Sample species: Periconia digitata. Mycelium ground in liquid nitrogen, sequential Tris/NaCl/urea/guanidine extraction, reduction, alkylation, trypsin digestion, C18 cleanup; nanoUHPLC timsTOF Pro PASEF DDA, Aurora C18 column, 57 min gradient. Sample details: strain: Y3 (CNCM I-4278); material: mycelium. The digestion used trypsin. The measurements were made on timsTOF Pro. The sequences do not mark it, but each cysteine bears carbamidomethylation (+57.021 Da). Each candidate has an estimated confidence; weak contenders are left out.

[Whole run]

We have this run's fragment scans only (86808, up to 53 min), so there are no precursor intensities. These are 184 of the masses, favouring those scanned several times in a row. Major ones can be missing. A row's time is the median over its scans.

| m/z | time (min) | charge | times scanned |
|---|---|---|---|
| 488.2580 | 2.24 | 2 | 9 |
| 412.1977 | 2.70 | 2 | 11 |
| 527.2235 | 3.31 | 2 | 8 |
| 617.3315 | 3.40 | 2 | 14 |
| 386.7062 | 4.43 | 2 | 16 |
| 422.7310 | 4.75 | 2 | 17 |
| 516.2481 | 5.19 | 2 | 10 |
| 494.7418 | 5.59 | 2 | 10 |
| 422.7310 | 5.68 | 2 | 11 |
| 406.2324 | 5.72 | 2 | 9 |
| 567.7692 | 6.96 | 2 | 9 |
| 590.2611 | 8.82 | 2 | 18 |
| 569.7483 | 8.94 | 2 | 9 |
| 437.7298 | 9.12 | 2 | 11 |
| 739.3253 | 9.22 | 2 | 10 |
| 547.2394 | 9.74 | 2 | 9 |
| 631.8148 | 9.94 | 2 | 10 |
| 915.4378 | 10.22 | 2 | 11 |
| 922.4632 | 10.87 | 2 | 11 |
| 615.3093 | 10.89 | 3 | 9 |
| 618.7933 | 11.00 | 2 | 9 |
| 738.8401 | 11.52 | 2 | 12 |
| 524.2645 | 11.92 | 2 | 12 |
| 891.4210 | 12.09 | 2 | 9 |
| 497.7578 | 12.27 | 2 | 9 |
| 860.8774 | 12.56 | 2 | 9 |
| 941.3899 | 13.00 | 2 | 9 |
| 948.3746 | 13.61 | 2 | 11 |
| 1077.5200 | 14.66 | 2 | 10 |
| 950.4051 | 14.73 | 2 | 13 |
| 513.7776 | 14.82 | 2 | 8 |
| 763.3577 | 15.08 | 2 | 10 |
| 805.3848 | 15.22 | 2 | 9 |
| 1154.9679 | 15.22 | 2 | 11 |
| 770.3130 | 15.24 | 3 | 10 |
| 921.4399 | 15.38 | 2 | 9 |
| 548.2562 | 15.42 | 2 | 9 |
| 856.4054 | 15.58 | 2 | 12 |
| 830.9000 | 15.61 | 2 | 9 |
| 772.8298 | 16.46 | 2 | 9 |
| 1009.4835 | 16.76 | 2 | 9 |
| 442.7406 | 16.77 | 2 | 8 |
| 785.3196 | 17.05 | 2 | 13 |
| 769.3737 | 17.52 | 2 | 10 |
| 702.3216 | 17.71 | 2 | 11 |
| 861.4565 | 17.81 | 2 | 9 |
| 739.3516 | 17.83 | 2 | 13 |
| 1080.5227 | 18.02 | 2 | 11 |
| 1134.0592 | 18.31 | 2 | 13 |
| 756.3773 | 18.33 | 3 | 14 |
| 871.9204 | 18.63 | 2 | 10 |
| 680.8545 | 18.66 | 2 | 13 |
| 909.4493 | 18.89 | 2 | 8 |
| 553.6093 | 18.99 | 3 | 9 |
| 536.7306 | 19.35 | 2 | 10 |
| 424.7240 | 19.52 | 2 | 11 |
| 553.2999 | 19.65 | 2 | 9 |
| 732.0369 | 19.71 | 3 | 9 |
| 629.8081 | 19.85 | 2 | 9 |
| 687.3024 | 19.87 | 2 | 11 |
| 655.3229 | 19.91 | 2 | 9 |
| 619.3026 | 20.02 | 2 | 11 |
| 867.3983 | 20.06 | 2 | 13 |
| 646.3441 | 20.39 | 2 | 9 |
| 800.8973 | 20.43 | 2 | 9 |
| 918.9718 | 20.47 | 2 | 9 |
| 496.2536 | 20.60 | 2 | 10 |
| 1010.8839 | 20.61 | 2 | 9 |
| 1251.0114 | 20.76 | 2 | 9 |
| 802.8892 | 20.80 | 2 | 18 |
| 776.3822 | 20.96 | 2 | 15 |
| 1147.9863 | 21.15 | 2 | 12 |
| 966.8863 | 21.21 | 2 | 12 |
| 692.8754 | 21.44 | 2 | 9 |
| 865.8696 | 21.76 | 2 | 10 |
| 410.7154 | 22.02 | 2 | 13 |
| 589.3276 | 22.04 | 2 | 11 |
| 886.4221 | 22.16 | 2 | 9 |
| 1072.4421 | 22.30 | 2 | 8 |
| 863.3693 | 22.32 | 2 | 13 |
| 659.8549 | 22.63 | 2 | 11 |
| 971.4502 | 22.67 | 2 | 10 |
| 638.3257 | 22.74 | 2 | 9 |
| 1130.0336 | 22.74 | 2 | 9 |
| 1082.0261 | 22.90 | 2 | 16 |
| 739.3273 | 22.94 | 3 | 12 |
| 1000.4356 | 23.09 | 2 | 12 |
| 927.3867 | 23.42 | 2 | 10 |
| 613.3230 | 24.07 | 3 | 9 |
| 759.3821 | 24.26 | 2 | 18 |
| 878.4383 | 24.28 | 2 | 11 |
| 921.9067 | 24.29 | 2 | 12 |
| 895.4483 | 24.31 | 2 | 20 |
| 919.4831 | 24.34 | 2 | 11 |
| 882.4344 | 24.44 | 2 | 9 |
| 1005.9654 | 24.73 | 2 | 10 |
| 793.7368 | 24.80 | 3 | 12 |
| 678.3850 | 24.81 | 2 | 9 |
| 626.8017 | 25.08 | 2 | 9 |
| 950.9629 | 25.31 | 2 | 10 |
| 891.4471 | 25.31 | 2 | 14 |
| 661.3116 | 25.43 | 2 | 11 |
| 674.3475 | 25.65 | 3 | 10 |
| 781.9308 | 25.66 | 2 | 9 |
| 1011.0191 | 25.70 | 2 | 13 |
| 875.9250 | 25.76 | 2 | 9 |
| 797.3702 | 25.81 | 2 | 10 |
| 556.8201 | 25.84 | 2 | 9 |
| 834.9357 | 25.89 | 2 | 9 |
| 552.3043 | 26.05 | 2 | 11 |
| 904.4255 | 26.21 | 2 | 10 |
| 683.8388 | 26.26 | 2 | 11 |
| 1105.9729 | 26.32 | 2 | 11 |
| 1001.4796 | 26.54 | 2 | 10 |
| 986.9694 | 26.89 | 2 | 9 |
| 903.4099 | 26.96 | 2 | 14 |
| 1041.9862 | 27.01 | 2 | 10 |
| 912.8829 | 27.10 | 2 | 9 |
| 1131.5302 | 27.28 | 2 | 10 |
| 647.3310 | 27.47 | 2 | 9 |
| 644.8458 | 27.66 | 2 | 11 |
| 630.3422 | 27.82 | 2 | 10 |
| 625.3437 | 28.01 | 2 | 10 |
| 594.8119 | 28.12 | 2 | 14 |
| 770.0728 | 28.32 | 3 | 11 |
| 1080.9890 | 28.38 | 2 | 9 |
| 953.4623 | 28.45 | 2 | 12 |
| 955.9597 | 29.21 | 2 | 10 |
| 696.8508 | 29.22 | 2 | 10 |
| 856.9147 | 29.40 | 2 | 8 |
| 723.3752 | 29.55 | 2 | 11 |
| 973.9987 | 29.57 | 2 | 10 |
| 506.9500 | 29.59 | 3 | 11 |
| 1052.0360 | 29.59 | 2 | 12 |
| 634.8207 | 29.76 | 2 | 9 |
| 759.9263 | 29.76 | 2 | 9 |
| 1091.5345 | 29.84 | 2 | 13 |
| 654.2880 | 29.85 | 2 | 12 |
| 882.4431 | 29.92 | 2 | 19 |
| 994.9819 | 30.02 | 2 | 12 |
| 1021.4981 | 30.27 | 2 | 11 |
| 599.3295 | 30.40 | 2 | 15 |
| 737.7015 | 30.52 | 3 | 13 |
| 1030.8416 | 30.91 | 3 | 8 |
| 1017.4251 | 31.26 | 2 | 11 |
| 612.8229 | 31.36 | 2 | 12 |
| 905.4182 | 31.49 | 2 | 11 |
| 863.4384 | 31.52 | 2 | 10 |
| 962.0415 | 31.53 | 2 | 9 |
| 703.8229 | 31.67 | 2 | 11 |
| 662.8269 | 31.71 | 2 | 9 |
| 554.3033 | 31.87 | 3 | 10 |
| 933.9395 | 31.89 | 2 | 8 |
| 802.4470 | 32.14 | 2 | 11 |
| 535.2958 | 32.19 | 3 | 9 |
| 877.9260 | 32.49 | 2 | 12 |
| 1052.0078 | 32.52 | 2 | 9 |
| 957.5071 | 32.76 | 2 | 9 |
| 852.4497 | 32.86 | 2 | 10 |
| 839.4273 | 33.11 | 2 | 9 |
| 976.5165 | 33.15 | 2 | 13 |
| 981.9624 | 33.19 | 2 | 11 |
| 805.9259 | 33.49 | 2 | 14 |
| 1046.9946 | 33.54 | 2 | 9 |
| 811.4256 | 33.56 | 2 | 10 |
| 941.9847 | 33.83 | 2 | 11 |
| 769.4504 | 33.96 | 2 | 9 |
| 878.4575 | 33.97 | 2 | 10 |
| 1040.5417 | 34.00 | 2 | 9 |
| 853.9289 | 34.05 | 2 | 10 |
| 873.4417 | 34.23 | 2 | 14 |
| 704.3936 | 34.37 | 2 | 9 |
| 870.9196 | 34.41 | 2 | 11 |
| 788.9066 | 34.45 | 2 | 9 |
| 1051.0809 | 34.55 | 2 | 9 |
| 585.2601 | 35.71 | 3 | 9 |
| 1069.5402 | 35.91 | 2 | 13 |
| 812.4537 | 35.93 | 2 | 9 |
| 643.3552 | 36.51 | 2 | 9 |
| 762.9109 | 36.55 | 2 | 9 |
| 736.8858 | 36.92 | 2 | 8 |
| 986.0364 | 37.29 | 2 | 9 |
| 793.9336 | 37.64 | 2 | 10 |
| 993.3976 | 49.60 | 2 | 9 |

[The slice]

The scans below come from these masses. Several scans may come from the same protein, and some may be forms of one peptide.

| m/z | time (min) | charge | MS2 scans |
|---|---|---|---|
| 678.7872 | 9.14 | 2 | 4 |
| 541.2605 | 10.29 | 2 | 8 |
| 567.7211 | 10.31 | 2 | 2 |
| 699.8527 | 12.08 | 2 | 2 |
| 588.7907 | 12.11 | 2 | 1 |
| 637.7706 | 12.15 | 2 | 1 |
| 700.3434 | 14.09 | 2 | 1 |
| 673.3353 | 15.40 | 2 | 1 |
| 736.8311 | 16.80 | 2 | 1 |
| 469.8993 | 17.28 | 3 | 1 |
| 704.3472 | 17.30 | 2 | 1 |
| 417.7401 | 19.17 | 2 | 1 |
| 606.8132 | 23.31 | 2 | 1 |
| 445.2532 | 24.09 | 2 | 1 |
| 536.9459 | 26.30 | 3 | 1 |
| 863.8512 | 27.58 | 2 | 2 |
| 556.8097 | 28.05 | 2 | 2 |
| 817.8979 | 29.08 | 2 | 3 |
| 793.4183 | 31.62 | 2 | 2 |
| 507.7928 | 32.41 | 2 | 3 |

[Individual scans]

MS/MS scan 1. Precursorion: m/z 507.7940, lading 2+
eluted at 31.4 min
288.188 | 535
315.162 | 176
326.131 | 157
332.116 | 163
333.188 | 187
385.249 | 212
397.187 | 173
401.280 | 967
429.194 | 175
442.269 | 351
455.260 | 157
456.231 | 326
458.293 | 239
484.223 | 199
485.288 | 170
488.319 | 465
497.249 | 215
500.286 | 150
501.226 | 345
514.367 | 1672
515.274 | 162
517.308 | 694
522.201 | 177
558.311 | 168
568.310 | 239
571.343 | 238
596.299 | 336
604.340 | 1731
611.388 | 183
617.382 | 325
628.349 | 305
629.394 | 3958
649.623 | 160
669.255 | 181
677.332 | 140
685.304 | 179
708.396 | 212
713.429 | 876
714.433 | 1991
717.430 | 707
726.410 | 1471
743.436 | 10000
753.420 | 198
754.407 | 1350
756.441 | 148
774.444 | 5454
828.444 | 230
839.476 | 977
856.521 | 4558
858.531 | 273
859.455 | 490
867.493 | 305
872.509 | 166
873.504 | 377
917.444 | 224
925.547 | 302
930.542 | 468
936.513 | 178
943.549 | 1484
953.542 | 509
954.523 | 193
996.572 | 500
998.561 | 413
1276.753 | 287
Matches:
1) ASLNDLILR [0.98]
Ion assignments: 743.436 is y6+ | 856.521 is y7+ | 629.394 is y5+ | 514.367 is y4+ | 943.549 is y8+ | 726.410 is y6-NH3+ | 401.280 is y3+ | 501.226 is b5+ | 596.299 is b6-H2O+ | 925.547 is y8-H2O+ | 611.388 is y5-H2O+ | 315.162 is internal SLN

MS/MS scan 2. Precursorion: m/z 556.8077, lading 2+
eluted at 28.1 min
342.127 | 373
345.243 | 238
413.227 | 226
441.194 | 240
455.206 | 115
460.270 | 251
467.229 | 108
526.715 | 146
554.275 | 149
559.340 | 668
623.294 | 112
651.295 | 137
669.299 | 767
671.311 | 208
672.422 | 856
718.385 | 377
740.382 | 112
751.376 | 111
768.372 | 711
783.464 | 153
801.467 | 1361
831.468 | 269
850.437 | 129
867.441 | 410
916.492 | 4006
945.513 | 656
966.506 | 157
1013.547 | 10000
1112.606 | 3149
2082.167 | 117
Matches:
1) VPDEIVDVVK [0.99]
Ion assignments: 1013.547 is y9+ | 916.492 is y8+ | 1112.606 is prec+ | 801.467 is y7+ | 672.422 is y6+ | 669.299 is internal PDEIVD | 768.372 is b7+ | 559.340 is y5+ | 867.441 is b8+ | 342.127 is internal PDE | 460.270 is y4+ | 441.194 is b4+ | 345.243 is y3+ | 966.506 is b9+ | 783.464 is y7-H2O+ | 554.275 is b5+ | 455.206 is internal PDEI

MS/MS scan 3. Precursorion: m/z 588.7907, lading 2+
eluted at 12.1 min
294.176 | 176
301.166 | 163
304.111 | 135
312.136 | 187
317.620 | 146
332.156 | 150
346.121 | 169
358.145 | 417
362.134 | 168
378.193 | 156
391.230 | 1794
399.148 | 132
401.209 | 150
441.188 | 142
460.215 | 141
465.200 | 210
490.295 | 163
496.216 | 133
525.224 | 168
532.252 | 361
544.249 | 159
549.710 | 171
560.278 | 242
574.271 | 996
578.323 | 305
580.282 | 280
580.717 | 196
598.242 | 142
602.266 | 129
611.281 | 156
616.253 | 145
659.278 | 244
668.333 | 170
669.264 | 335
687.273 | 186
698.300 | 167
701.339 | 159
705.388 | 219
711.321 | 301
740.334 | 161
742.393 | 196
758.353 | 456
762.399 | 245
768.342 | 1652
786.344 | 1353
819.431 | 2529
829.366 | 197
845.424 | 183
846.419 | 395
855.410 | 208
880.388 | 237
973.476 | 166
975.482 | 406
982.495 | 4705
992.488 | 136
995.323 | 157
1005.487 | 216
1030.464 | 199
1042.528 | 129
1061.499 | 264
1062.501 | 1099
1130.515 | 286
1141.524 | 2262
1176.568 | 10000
Matches:
1) GHYGGGASVPFK [0.99]
Ion assignments: 1176.568 is prec+ | 982.495 is y10+ | 819.431 is y9+ | 391.230 is y3+ | 768.342 is b9-H2O+ | 786.344 is b9+ | 758.353 is a9+ | 358.145 is b3+ | 669.264 is b8-H2O+ | 580.282 is prec-NH3++ | 762.399 is y8+ | 659.278 is a8+ | 560.278 is y11++ | 705.388 is y7+ | 1030.464 is b11+ | 687.273 is b8+ | 294.176 is y2+ | 490.295 is y4+ | 401.209 is y9-H2O++

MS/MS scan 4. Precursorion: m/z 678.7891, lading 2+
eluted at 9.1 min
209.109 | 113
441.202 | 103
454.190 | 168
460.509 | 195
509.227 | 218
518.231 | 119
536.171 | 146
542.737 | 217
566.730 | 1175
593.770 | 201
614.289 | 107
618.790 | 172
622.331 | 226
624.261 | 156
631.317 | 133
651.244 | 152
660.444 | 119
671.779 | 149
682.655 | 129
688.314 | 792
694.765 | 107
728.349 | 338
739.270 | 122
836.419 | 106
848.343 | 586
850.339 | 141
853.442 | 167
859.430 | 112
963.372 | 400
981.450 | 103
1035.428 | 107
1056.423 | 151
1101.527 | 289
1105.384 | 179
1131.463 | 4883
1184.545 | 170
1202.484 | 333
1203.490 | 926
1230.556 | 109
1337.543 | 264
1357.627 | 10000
Matches:
1) GPAPADCPACGQR [0.90]
Ion assignments: 1131.463 is y10+ | 688.314 is y6+ | 848.343 is y7+ | 963.372 is y8+ | 1202.484 is y11+ | 509.227 is b6+ | 651.244 is b7-H2O+

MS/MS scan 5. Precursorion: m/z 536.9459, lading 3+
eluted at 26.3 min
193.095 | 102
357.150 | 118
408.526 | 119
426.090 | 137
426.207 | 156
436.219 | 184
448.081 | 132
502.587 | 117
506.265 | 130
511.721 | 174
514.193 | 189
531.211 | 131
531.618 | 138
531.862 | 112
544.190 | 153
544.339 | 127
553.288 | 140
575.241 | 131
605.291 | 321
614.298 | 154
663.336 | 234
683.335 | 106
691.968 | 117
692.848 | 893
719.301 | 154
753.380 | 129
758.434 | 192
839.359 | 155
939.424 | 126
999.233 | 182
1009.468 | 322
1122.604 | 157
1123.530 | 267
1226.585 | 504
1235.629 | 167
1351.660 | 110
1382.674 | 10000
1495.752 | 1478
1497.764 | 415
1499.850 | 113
Matches:
1) LLGVESHDVDVAINK [0.90]
Ion assignments: 1382.674 is y13+ | 1495.752 is y14+ | 1226.585 is y11+ | 605.291 is y11-NH3++ | 663.336 is y12++ | 758.434 is y7+ | 1235.629 is b12+ | 426.207 is b8++ | 544.339 is y5+ | 683.335 is y13-NH3++

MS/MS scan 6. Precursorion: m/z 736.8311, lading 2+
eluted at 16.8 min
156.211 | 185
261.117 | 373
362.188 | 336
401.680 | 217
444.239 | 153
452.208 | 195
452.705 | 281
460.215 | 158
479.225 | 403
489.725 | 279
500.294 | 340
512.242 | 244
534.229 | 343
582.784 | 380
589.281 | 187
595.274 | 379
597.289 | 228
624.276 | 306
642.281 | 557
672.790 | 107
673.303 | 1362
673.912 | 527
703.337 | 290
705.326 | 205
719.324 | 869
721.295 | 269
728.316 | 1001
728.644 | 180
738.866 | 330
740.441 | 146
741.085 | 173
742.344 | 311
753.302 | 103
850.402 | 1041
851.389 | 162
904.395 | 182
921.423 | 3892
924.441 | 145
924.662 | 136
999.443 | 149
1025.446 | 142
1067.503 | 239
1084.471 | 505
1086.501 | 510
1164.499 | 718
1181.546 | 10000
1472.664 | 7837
Matches:
1) GAYPYAFNNHYR [0.65]
Ion assignments: 1181.546 is y9+ | 1472.664 is prec+ | 921.423 is y7+ | 850.402 is y6+ | 728.316 is prec-NH3++ | 1164.499 is y9-NH3+ | 479.225 is internal PYAF | 534.229 is b5-H2O+ | 703.337 is y5+ | 452.705 is y7-NH3++ | 589.281 is y4+ | 904.395 is y7-NH3+

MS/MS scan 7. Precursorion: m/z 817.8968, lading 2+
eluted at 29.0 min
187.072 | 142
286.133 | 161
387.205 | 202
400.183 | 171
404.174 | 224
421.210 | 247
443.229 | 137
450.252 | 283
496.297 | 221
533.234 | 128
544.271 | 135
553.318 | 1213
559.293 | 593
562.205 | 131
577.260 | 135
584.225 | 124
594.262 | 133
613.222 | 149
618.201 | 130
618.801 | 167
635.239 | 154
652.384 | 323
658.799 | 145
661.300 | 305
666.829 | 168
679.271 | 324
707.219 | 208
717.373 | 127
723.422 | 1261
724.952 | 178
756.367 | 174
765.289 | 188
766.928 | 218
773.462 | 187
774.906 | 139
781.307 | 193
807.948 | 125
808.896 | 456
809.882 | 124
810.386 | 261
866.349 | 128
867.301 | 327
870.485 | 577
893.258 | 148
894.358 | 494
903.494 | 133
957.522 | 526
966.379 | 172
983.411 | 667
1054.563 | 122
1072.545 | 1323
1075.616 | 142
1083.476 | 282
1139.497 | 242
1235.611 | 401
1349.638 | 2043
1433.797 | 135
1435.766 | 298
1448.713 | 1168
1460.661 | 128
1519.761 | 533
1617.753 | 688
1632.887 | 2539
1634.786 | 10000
Matches:
1) DAVNYDSFAVGLHAR [0.99]
Ion assignments: 1634.786 is prec+ | 1349.638 is y12+ | 1072.545 is y10+ | 723.422 is y7+ | 553.318 is y5+ | 1448.713 is y13+ | 983.411 is b9+ | 870.485 is y8+ | 1519.761 is y14+ | 957.522 is y9+ | 894.358 is b8-H2O+ | 808.896 is prec-H2O++ | 1235.611 is y11+ | 652.384 is y6+ | 1139.497 is b11+ | 496.297 is y4+ | 966.379 is b9-NH3+ | 400.183 is b4+ | 666.829 is y12-NH3++ | 187.072 is b2+ | 1460.661 is b14+

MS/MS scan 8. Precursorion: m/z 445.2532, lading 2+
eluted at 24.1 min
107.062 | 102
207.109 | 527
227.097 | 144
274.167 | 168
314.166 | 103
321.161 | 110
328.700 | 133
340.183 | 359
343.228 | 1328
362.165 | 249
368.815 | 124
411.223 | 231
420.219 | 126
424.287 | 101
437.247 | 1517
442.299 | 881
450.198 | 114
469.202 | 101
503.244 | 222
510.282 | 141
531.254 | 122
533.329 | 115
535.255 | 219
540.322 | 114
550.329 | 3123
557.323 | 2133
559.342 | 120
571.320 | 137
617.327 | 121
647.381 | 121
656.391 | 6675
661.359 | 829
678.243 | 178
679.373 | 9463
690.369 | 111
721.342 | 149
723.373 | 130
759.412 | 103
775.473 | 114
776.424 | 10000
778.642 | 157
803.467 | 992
Matches:
1) LPEIYVR [0.80]
Ion assignments: 776.424 is y6+ | 679.373 is y5+ | 550.329 is y4+ | 437.247 is y3+ | 661.359 is y5-H2O+ | 340.183 is b3+ | 503.244 is internal PEIY | 420.219 is y3-NH3+

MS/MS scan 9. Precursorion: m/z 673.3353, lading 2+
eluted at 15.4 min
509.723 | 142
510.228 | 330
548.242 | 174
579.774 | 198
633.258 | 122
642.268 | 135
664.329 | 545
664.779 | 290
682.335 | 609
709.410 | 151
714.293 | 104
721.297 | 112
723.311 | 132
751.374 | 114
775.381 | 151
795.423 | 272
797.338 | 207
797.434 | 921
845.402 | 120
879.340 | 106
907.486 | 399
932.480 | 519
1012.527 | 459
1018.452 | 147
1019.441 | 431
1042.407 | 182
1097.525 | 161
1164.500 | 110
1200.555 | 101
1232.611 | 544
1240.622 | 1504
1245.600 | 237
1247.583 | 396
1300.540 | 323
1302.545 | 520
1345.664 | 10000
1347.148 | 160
Matches:
1) IGNEHISFETAK [0.90]
Ion assignments: 1345.664 is prec+ | 682.335 is y6+ | 664.329 is b6+ | 1232.611 is y11+ | 932.480 is y8+ | 795.423 is y7+ | 579.774 is y10-NH3++ | 751.374 is b7+

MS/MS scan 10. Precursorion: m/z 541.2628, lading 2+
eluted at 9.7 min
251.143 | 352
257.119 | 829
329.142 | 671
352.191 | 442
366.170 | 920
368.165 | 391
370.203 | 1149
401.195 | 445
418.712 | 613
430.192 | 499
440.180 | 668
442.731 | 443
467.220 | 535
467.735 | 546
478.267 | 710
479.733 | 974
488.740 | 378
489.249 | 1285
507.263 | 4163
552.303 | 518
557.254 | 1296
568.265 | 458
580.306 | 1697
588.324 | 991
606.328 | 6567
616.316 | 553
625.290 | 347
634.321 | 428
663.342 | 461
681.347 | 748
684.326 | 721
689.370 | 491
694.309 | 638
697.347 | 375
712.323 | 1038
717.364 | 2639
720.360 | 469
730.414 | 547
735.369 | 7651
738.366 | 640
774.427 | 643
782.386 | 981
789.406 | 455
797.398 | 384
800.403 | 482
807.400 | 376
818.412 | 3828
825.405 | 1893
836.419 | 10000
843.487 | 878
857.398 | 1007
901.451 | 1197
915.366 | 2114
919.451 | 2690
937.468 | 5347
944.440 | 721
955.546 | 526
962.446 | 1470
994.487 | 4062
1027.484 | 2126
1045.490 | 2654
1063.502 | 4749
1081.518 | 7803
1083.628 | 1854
Matches:
1) SGTTEVHIHT [0.99]
Ion assignments: 836.419 is y7+ | 1081.518 is prec+ | 735.369 is y6+ | 606.328 is y5+ | 937.468 is y8+ | 507.263 is y4+ | 994.487 is y9+ | 818.412 is y7-H2O+ | 919.451 is y8-H2O+ | 717.364 is y6-H2O+ | 825.405 is b8+ | 962.446 is b9+ | 557.254 is b6-H2O+ | 489.249 is y4-H2O+ | 370.203 is y3+ | 712.323 is b7+ | 588.324 is y5-H2O+ | 257.119 is y2+ | 944.440 is b9-H2O+ | 684.326 is a7+ | 329.142 is b4-H2O+ | 694.309 is b7-H2O+ | 418.712 is y7++ | 467.220 is internal TEVH | 352.191 is y3-H2O+ | 488.740 is y9-H2O++ | 807.400 is b8-H2O+

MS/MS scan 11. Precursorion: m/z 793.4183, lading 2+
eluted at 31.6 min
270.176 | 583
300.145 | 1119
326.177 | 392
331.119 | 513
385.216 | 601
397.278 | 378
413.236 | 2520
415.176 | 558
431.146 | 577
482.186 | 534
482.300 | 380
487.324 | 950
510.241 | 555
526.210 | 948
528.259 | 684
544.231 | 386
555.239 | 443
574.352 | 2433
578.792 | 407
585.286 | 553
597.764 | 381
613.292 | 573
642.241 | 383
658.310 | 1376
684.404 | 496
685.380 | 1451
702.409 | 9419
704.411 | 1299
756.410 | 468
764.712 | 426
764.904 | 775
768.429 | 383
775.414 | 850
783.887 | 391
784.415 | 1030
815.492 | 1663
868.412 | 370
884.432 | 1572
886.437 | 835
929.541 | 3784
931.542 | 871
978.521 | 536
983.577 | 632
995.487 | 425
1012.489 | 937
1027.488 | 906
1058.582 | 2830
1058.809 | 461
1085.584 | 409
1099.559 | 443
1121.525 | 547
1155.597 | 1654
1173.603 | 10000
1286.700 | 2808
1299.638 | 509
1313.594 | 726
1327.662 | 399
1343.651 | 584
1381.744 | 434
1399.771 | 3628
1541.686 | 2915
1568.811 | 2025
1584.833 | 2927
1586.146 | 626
Matches:
1) GELIDENIQSNILK [0.99]
Ion assignments: 1173.603 is y10+ | 702.409 is y6+ | 929.541 is y8+ | 1399.771 is y12+ | 1058.582 is y9+ | 1286.700 is y11+ | 413.236 is b4+ | 574.352 is y5+ | 815.492 is y7+ | 1155.597 is y10-H2O+ | 884.432 is b8+ | 685.380 is y6-NH3+ | 784.415 is prec-H2O++ | 487.324 is y4+ | 1012.489 is b9+ | 764.904 is y13++ | 528.259 is b5+ | 684.404 is y6-H2O+ | 1381.744 is y12-H2O+ | 578.792 is y10-NH3++

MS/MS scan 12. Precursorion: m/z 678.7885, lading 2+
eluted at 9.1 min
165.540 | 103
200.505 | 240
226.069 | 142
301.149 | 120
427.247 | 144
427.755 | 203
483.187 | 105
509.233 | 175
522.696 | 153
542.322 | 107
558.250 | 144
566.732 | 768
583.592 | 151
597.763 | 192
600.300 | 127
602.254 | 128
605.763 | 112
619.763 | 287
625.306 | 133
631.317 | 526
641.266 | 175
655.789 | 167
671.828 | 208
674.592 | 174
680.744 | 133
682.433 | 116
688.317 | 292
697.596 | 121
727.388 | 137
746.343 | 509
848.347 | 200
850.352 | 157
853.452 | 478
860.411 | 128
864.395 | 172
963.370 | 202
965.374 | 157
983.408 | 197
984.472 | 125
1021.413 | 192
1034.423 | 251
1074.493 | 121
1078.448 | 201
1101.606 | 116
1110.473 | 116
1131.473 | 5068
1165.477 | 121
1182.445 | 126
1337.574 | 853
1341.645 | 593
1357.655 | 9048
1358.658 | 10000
Same precursor as scan 4 and at about the same time. The peaks in common include that scan's b6+, y6+, y7+, y8+ and y10+.
Matches:
1) GPAPADCPACGQR [0.99]
Ion assignments: 1131.473 is y10+ | 688.317 is y6+ | 1034.423 is y9+ | 963.370 is y8+ | 848.347 is y7+ | 509.233 is b6+ | 641.266 is y12-H2O++ | 1182.445 is b12+

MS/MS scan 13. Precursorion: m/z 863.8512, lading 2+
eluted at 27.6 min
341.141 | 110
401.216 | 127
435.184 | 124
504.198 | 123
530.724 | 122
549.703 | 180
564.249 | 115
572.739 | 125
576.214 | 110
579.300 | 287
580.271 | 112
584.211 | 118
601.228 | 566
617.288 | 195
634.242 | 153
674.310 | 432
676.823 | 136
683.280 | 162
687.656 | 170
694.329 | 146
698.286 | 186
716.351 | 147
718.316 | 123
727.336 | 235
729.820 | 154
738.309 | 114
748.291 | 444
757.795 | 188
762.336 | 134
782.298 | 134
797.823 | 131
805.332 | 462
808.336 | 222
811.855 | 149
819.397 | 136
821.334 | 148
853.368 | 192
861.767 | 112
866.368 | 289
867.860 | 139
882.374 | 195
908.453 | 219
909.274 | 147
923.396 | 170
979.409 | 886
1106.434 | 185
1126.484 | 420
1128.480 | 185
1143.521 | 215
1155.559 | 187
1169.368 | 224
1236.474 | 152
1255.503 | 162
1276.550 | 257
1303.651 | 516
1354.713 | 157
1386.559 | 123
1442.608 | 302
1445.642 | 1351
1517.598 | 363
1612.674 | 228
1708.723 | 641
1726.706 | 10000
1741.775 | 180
Matches:
1) NPEMEFGTAEEDAMR [0.99]
Ion assignments: 979.409 is y9+ | 601.228 is b5+ | 805.332 is b7+ | 748.291 is b6+ | 1126.484 is y10+ | 1612.674 is y14+ | 1106.434 is b10+ | 1255.503 is y11+ | 821.334 is y7+ | 797.823 is y14-H2O++ | 1386.559 is y12+ | 584.211 is b5-NH3+ | 341.141 is b3+

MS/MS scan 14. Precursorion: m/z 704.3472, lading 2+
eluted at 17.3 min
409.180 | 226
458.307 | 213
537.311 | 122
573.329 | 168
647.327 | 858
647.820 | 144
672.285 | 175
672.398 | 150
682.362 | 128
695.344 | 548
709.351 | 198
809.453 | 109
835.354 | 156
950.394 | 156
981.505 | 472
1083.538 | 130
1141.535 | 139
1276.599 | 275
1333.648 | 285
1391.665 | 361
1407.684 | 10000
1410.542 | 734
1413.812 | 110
Matches:
1) GGPNTGDHVDILGR [0.90]
Ion assignments: 1407.684 is prec+ | 647.327 is y12++ | 695.344 is prec-H2O++ | 981.505 is y9+ | 1333.648 is y13-NH3+ | 1276.599 is y12-NH3+ | 409.180 is b5-H2O+ | 458.307 is y4+ | 573.329 is y5+ | 950.394 is b10+ | 835.354 is b9+ | 672.398 is y6+ | 809.453 is y7+

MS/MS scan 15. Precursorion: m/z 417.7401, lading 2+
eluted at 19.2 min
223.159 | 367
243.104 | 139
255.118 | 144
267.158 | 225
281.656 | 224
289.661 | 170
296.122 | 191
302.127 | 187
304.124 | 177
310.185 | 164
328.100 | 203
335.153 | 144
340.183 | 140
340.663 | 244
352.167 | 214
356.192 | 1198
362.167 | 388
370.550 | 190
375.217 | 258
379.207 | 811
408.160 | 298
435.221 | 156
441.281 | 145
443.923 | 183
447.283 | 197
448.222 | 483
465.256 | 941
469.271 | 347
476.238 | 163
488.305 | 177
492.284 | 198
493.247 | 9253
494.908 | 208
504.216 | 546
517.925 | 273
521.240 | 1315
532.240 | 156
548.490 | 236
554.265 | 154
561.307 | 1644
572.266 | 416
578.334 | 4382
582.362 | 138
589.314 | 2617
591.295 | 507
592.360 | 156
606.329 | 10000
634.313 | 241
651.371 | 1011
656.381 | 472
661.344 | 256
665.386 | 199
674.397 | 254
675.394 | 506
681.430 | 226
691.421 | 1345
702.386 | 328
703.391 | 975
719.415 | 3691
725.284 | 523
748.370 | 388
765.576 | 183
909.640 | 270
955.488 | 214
Matches:
1) HLQNILP [0.65]
Ion assignments: 606.329 is b5+ | 493.247 is b4+ | 719.415 is b6+ | 589.314 is b5-NH3+ | 691.421 is a6+ | 356.192 is internal LQN | 465.256 is a4+ | 379.207 is b3+ | 223.159 is a2+ | 702.386 is b6-NH3+

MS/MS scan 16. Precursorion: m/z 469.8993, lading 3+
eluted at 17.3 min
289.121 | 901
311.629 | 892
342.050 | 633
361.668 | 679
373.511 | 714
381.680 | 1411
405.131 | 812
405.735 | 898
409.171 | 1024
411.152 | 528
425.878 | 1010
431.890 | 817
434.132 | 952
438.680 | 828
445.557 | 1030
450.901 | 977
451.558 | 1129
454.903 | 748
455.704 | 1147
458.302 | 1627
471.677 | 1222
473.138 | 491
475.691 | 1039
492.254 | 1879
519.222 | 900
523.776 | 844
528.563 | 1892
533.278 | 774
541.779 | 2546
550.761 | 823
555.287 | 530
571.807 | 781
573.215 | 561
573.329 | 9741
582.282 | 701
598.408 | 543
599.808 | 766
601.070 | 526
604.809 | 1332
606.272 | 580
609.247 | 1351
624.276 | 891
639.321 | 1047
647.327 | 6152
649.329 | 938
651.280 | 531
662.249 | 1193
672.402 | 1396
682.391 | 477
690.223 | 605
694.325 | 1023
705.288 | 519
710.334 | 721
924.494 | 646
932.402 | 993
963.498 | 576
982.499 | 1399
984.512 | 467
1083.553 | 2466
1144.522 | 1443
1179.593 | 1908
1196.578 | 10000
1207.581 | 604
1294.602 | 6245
The same neutral mass as scan 14, at another charge and at about the same time. Recurring here: scan 14's y4+, y5+, y6+ and y12++.
Matches:
1) GGPNTGDHVDILGR [0.99]
Ion assignments: 1196.578 is y11+ | 573.329 is y5+ | 647.327 is y12++ | 541.779 is y10++ | 1179.593 is y11-NH3+ | 458.302 is y4+ | 672.402 is y6+ | 475.691 is b10++ | 932.402 is b10-H2O+ | 431.890 is y12+++ | 533.278 is y10-NH3++ | 924.494 is y8+ | 963.498 is y9-H2O+

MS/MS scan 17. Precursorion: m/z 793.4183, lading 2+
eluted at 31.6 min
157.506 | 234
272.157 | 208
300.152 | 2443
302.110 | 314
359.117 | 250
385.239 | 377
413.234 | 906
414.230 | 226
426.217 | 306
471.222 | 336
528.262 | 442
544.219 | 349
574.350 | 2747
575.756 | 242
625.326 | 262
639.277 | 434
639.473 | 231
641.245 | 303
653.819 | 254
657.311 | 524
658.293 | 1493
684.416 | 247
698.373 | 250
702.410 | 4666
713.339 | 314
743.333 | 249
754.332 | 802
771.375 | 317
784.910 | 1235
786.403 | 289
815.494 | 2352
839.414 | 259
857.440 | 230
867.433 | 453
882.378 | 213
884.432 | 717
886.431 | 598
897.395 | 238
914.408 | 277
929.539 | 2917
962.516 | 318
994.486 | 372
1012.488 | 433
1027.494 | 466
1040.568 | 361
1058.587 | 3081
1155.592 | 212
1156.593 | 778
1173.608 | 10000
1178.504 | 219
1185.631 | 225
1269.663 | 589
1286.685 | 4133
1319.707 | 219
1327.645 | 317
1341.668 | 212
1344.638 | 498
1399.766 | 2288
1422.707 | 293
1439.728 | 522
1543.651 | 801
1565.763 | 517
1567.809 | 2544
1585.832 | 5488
Same precursor as scan 11 and at about the same time. Recurring here: scan 11's y5+, y6+, y7+, y8+, y9+, y10+, y11+ and y12+.
Matches:
1) GELIDENIQSNILK [0.99]
Ion assignments: 1173.608 is y10+ | 1585.832 is prec+ | 702.410 is y6+ | 1286.685 is y11+ | 1058.587 is y9+ | 929.539 is y8+ | 574.350 is y5+ | 300.152 is b3+ | 815.494 is y7+ | 1399.766 is y12+ | 784.910 is prec-NH3++ | 413.234 is b4+ | 754.332 is b7-NH3+ | 1156.593 is y10-NH3+ | 884.432 is b8+ | 1269.663 is y11-NH3+ | 657.311 is b6+ | 1439.728 is b13+ | 528.262 is b5+ | 1012.488 is b9+ | 385.239 is a4+ | 994.486 is b9-H2O+ | 1040.568 is y9-H2O+ | 1422.707 is b13-NH3+ | 359.117 is internal DEN | 1155.592 is y10-H2O+ | 272.157 is a3+

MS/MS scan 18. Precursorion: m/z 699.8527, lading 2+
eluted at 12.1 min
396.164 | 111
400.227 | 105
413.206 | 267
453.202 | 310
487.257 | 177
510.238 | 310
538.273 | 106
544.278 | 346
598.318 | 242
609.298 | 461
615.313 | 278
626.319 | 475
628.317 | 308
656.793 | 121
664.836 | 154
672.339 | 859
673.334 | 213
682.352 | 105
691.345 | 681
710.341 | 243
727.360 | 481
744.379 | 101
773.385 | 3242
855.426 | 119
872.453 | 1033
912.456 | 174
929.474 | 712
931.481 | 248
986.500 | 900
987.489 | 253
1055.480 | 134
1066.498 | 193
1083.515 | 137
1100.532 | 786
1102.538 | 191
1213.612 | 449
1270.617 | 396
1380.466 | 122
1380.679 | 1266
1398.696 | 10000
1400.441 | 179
Matches:
1) AGGLNGGVTGAGSGPAR [0.99]
Ion assignments: 1398.696 is prec+ | 773.385 is y9+ | 872.453 is y10+ | 986.500 is y12+ | 672.339 is y8+ | 1100.532 is y13+ | 929.474 is y11+ | 691.345 is prec-NH3++ | 727.360 is b9+ | 626.319 is b8+ | 609.298 is b8-NH3+ | 1213.612 is y14+ | 544.278 is y6+ | 453.202 is b6-NH3+ | 615.313 is y7+ | 413.206 is b5+ | 710.341 is b9-NH3+ | 598.318 is y14-H2O++ | 487.257 is y5+ | 912.456 is b12+ | 1083.515 is y13-NH3+ | 855.426 is b11+ | 400.227 is y4+

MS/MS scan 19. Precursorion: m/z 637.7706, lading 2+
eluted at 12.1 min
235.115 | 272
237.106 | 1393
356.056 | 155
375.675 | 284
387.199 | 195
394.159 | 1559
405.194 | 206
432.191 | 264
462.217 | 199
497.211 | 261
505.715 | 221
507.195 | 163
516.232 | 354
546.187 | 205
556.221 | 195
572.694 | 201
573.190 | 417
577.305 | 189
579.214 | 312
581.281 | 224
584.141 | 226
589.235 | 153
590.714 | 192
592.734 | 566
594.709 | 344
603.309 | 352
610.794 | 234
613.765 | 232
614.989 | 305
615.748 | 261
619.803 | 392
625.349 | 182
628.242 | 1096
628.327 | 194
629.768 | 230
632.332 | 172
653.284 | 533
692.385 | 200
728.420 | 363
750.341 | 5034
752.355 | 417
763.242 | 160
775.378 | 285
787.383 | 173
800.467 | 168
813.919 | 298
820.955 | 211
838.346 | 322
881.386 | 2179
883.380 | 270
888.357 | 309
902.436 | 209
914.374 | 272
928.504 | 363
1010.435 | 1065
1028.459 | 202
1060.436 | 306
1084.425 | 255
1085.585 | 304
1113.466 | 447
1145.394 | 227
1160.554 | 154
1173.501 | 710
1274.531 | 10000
Matches:
1) TYEMPHEPDR [0.99]
Ion assignments: 1274.531 is prec+ | 750.341 is y6+ | 881.386 is y7+ | 394.159 is b3+ | 1010.435 is y8+ | 1173.501 is y9+ | 653.284 is y5+ | 516.232 is y4+ | 888.357 is b7+ | 375.675 is y6++ | 432.191 is y7-H2O++ | 497.211 is y8-NH3++ | 505.715 is y8++ | 387.199 is y3+ | 507.195 is b4-H2O+

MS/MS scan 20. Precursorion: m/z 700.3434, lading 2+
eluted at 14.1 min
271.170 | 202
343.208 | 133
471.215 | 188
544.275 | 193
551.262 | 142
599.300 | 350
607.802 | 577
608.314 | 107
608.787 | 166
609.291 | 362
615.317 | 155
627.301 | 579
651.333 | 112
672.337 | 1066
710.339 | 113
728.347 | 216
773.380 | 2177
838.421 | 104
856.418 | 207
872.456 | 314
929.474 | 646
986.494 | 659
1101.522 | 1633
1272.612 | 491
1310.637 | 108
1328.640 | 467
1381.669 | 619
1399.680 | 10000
Compared with scan 18, this peptide measures about 0.98 Da heavier. Shared peaks include that scan's y6+, y7+, y8+, y9+, y10+, y11+ and y12+. Shifted by that mass: scan 18's b8+ to 627.301, b9+ to 728.347, b11+ to 856.418, y13+ to 1101.522.
Matches:
1) AGGLN[Deamidated]GGVTGAGSGPAR [0.99]
Ion assignments: 1399.680 is prec+ | 773.380 is y9+ | 1101.522 is y13+ | 672.337 is y8+ | 986.494 is y12+ | 929.474 is y11+ | 627.301 is b8+ | 607.802 is y14++ | 1328.640 is y16+ | 609.291 is b8-H2O+ | 599.300 is y14-NH3++ | 872.456 is y10+ | 728.347 is b9+ | 856.418 is b11+ | 544.275 is y6+ | 471.215 is b6+ | 615.317 is y7+ | 551.262 is y13++ | 343.208 is y3+ | 710.339 is b9-H2O+ | 1310.637 is y16-H2O+

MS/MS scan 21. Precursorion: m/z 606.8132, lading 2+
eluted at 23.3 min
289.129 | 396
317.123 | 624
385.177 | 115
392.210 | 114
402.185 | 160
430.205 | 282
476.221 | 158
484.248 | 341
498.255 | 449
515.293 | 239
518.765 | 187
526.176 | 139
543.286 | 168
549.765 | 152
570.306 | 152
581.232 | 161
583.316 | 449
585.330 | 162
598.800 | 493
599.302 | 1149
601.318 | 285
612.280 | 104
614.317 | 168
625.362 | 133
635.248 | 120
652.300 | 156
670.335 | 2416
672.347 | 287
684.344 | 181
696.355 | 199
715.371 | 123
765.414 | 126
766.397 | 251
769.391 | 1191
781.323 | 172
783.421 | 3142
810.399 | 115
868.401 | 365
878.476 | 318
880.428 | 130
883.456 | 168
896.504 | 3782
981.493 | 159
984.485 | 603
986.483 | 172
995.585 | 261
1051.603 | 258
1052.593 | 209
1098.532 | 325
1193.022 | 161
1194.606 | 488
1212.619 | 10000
Matches:
1) CGVLLATWHR [0.99]
Ion assignments: 1212.619 is prec+ | 896.504 is y7+ | 783.421 is y6+ | 670.335 is y5+ | 599.302 is y4+ | 317.123 is b3+ | 498.255 is y3+ | 289.129 is a3+ | 878.476 is y7-H2O+ | 430.205 is b4+ | 995.585 is y8+ | 766.397 is y6-NH3+ | 515.293 is a5+ | 1052.593 is y9+ | 543.286 is b5+ | 883.456 is b8-H2O+ | 614.317 is b6+ | 765.414 is y6-H2O+ | 715.371 is b7+ | 392.210 is y6++

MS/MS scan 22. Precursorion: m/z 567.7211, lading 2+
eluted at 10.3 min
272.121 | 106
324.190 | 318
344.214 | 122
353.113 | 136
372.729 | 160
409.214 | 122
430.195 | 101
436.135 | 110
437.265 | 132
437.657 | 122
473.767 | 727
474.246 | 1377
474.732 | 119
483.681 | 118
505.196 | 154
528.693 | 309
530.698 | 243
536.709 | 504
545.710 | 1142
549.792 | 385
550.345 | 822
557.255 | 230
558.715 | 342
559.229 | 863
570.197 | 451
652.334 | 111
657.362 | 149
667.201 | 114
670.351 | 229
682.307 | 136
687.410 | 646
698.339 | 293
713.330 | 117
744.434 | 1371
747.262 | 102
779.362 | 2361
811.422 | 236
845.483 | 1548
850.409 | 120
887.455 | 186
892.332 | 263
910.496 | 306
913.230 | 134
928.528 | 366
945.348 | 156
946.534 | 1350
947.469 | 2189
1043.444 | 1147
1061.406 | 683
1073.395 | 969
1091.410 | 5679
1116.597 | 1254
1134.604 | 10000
Matches: unidentified

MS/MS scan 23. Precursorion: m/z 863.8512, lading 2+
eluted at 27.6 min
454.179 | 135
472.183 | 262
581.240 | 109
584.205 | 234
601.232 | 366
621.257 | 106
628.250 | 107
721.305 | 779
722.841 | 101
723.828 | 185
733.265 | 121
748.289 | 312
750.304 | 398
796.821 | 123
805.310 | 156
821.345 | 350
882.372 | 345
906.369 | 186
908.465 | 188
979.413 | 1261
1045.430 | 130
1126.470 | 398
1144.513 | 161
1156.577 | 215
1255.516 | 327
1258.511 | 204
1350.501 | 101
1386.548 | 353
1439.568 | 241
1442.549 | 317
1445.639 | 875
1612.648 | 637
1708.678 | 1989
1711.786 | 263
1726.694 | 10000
The same precursor as scan 13 and at about the same time. Recurring here: scan 13's b5+, b6+, y7+, y9+, y10+, y11+, y12+ and y14+.
Matches:
1) NPEMEFGTAEEDAMR [0.99]
Ion assignments: 1726.694 is prec+ | 979.413 is y9+ | 1612.648 is y14+ | 750.304 is y6+ | 1126.470 is y10+ | 601.232 is b5+ | 1386.548 is y12+ | 821.345 is y7+ | 1255.516 is y11+ | 748.289 is b6+ | 472.183 is b4+ | 584.205 is b5-NH3+ | 906.369 is b8+ | 805.310 is b7+ | 454.179 is b4-H2O+ | 733.265 is y6-NH3+ | 628.250 is y11++ | 621.257 is y5+ | 1350.501 is b12+

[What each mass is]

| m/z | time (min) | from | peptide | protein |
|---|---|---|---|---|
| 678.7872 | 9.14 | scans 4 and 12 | GPAPADCPACGQR | LITAF domain-containing protein (A0A9W4USH0) |
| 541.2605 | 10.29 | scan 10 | SGTTEVHIHT | LITAF domain-containing protein (A0A9W4USH0) |
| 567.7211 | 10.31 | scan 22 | unlabelled | - |
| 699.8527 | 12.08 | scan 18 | AGGLNGGVTGAGSGPAR | DUF7732 domain-containing protein (A0A9W4UQV3) |
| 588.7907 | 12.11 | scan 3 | GHYGGGASVPFK | DUF7732 domain-containing protein (A0A9W4UQV3) |
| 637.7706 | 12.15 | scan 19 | TYEMPHEPDR | Phospholipid:diacylglycerol acyltransferase (A0A9W4XNQ3) |
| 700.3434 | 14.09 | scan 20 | AGGLN[Deamidated]GGVTGAGSGPAR | DUF7732 domain-containing protein (A0A9W4UQV3) |
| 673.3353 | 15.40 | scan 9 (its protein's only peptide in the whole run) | IGNEHISFETAK | Mago nashi (A0A9W4U2M0) (rests on one peptide) |
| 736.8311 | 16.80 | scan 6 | GAYPYAFNNHYR (uncertain) | DUF7732 domain-containing protein (A0A9W4UQV3), if the peptide is right |
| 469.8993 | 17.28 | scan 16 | GGPNTGDHVDILGR | Phospholipid:diacylglycerol acyltransferase (A0A9W4XNQ3) |
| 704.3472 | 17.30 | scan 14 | GGPNTGDHVDILGR | Phospholipid:diacylglycerol acyltransferase (A0A9W4XNQ3) |
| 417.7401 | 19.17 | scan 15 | HLQNILP (uncertain) | tRNA nucleotidyltransferase (A0A9W4UCL6), if the peptide is right |
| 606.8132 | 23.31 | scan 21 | CGVLLATWHR | LITAF domain-containing protein (A0A9W4USH0) |
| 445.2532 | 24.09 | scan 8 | LPEIYVR (uncertain) | LSM4, if the peptide is right |
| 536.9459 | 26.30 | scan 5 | LLGVESHDVDVAINK | tRNA nucleotidyltransferase (A0A9W4UCL6) |
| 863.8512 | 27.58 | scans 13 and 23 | NPEMEFGTAEEDAMR | tRNA nucleotidyltransferase (A0A9W4UCL6) |
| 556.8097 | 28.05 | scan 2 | VPDEIVDVVK | LSM4 |
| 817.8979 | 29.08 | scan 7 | DAVNYDSFAVGLHAR | Phospholipid:diacylglycerol acyltransferase (A0A9W4XNQ3) |
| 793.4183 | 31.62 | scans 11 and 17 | GELIDENIQSNILK | Phospholipid:diacylglycerol acyltransferase (A0A9W4XNQ3) |
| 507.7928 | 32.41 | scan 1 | ASLNDLILR | Phospholipid:diacylglycerol acyltransferase (A0A9W4XNQ3) |

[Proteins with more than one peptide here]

- Scans 1, 7, 11, 14, 16, 17 and 19: 5 peptides of Phospholipid:diacylglycerol acyltransferase (PDIGIT_LOCUS8227, A0A9W4XNQ3). These scans cover residues 115-129, 561-570, 575-597 and 603-616 of its 628 residues.
- Scans 3, 18 and 20: 2 peptides of DUF7732 domain-containing protein (PDIGIT_LOCUS12621, A0A9W4UQV3). These scans cover residues 95-111 and 116-127 of its 306 residues. Scan 6 may belong here too.
- Scans 4, 10, 12 and 21: 3 peptides of LITAF domain-containing protein (PDIGIT_LOCUS13833, A0A9W4USH0). These scans cover residues 110-122 and 168-187 of its 187 residues.
- Scans 5, 13 and 23: 2 peptides of tRNA nucleotidyltransferase (PDIGIT_LOCUS5542, A0A9W4UCL6). These scans cover residues 154-168 and 246-260 of its 930 residues. Scan 15 may belong here too.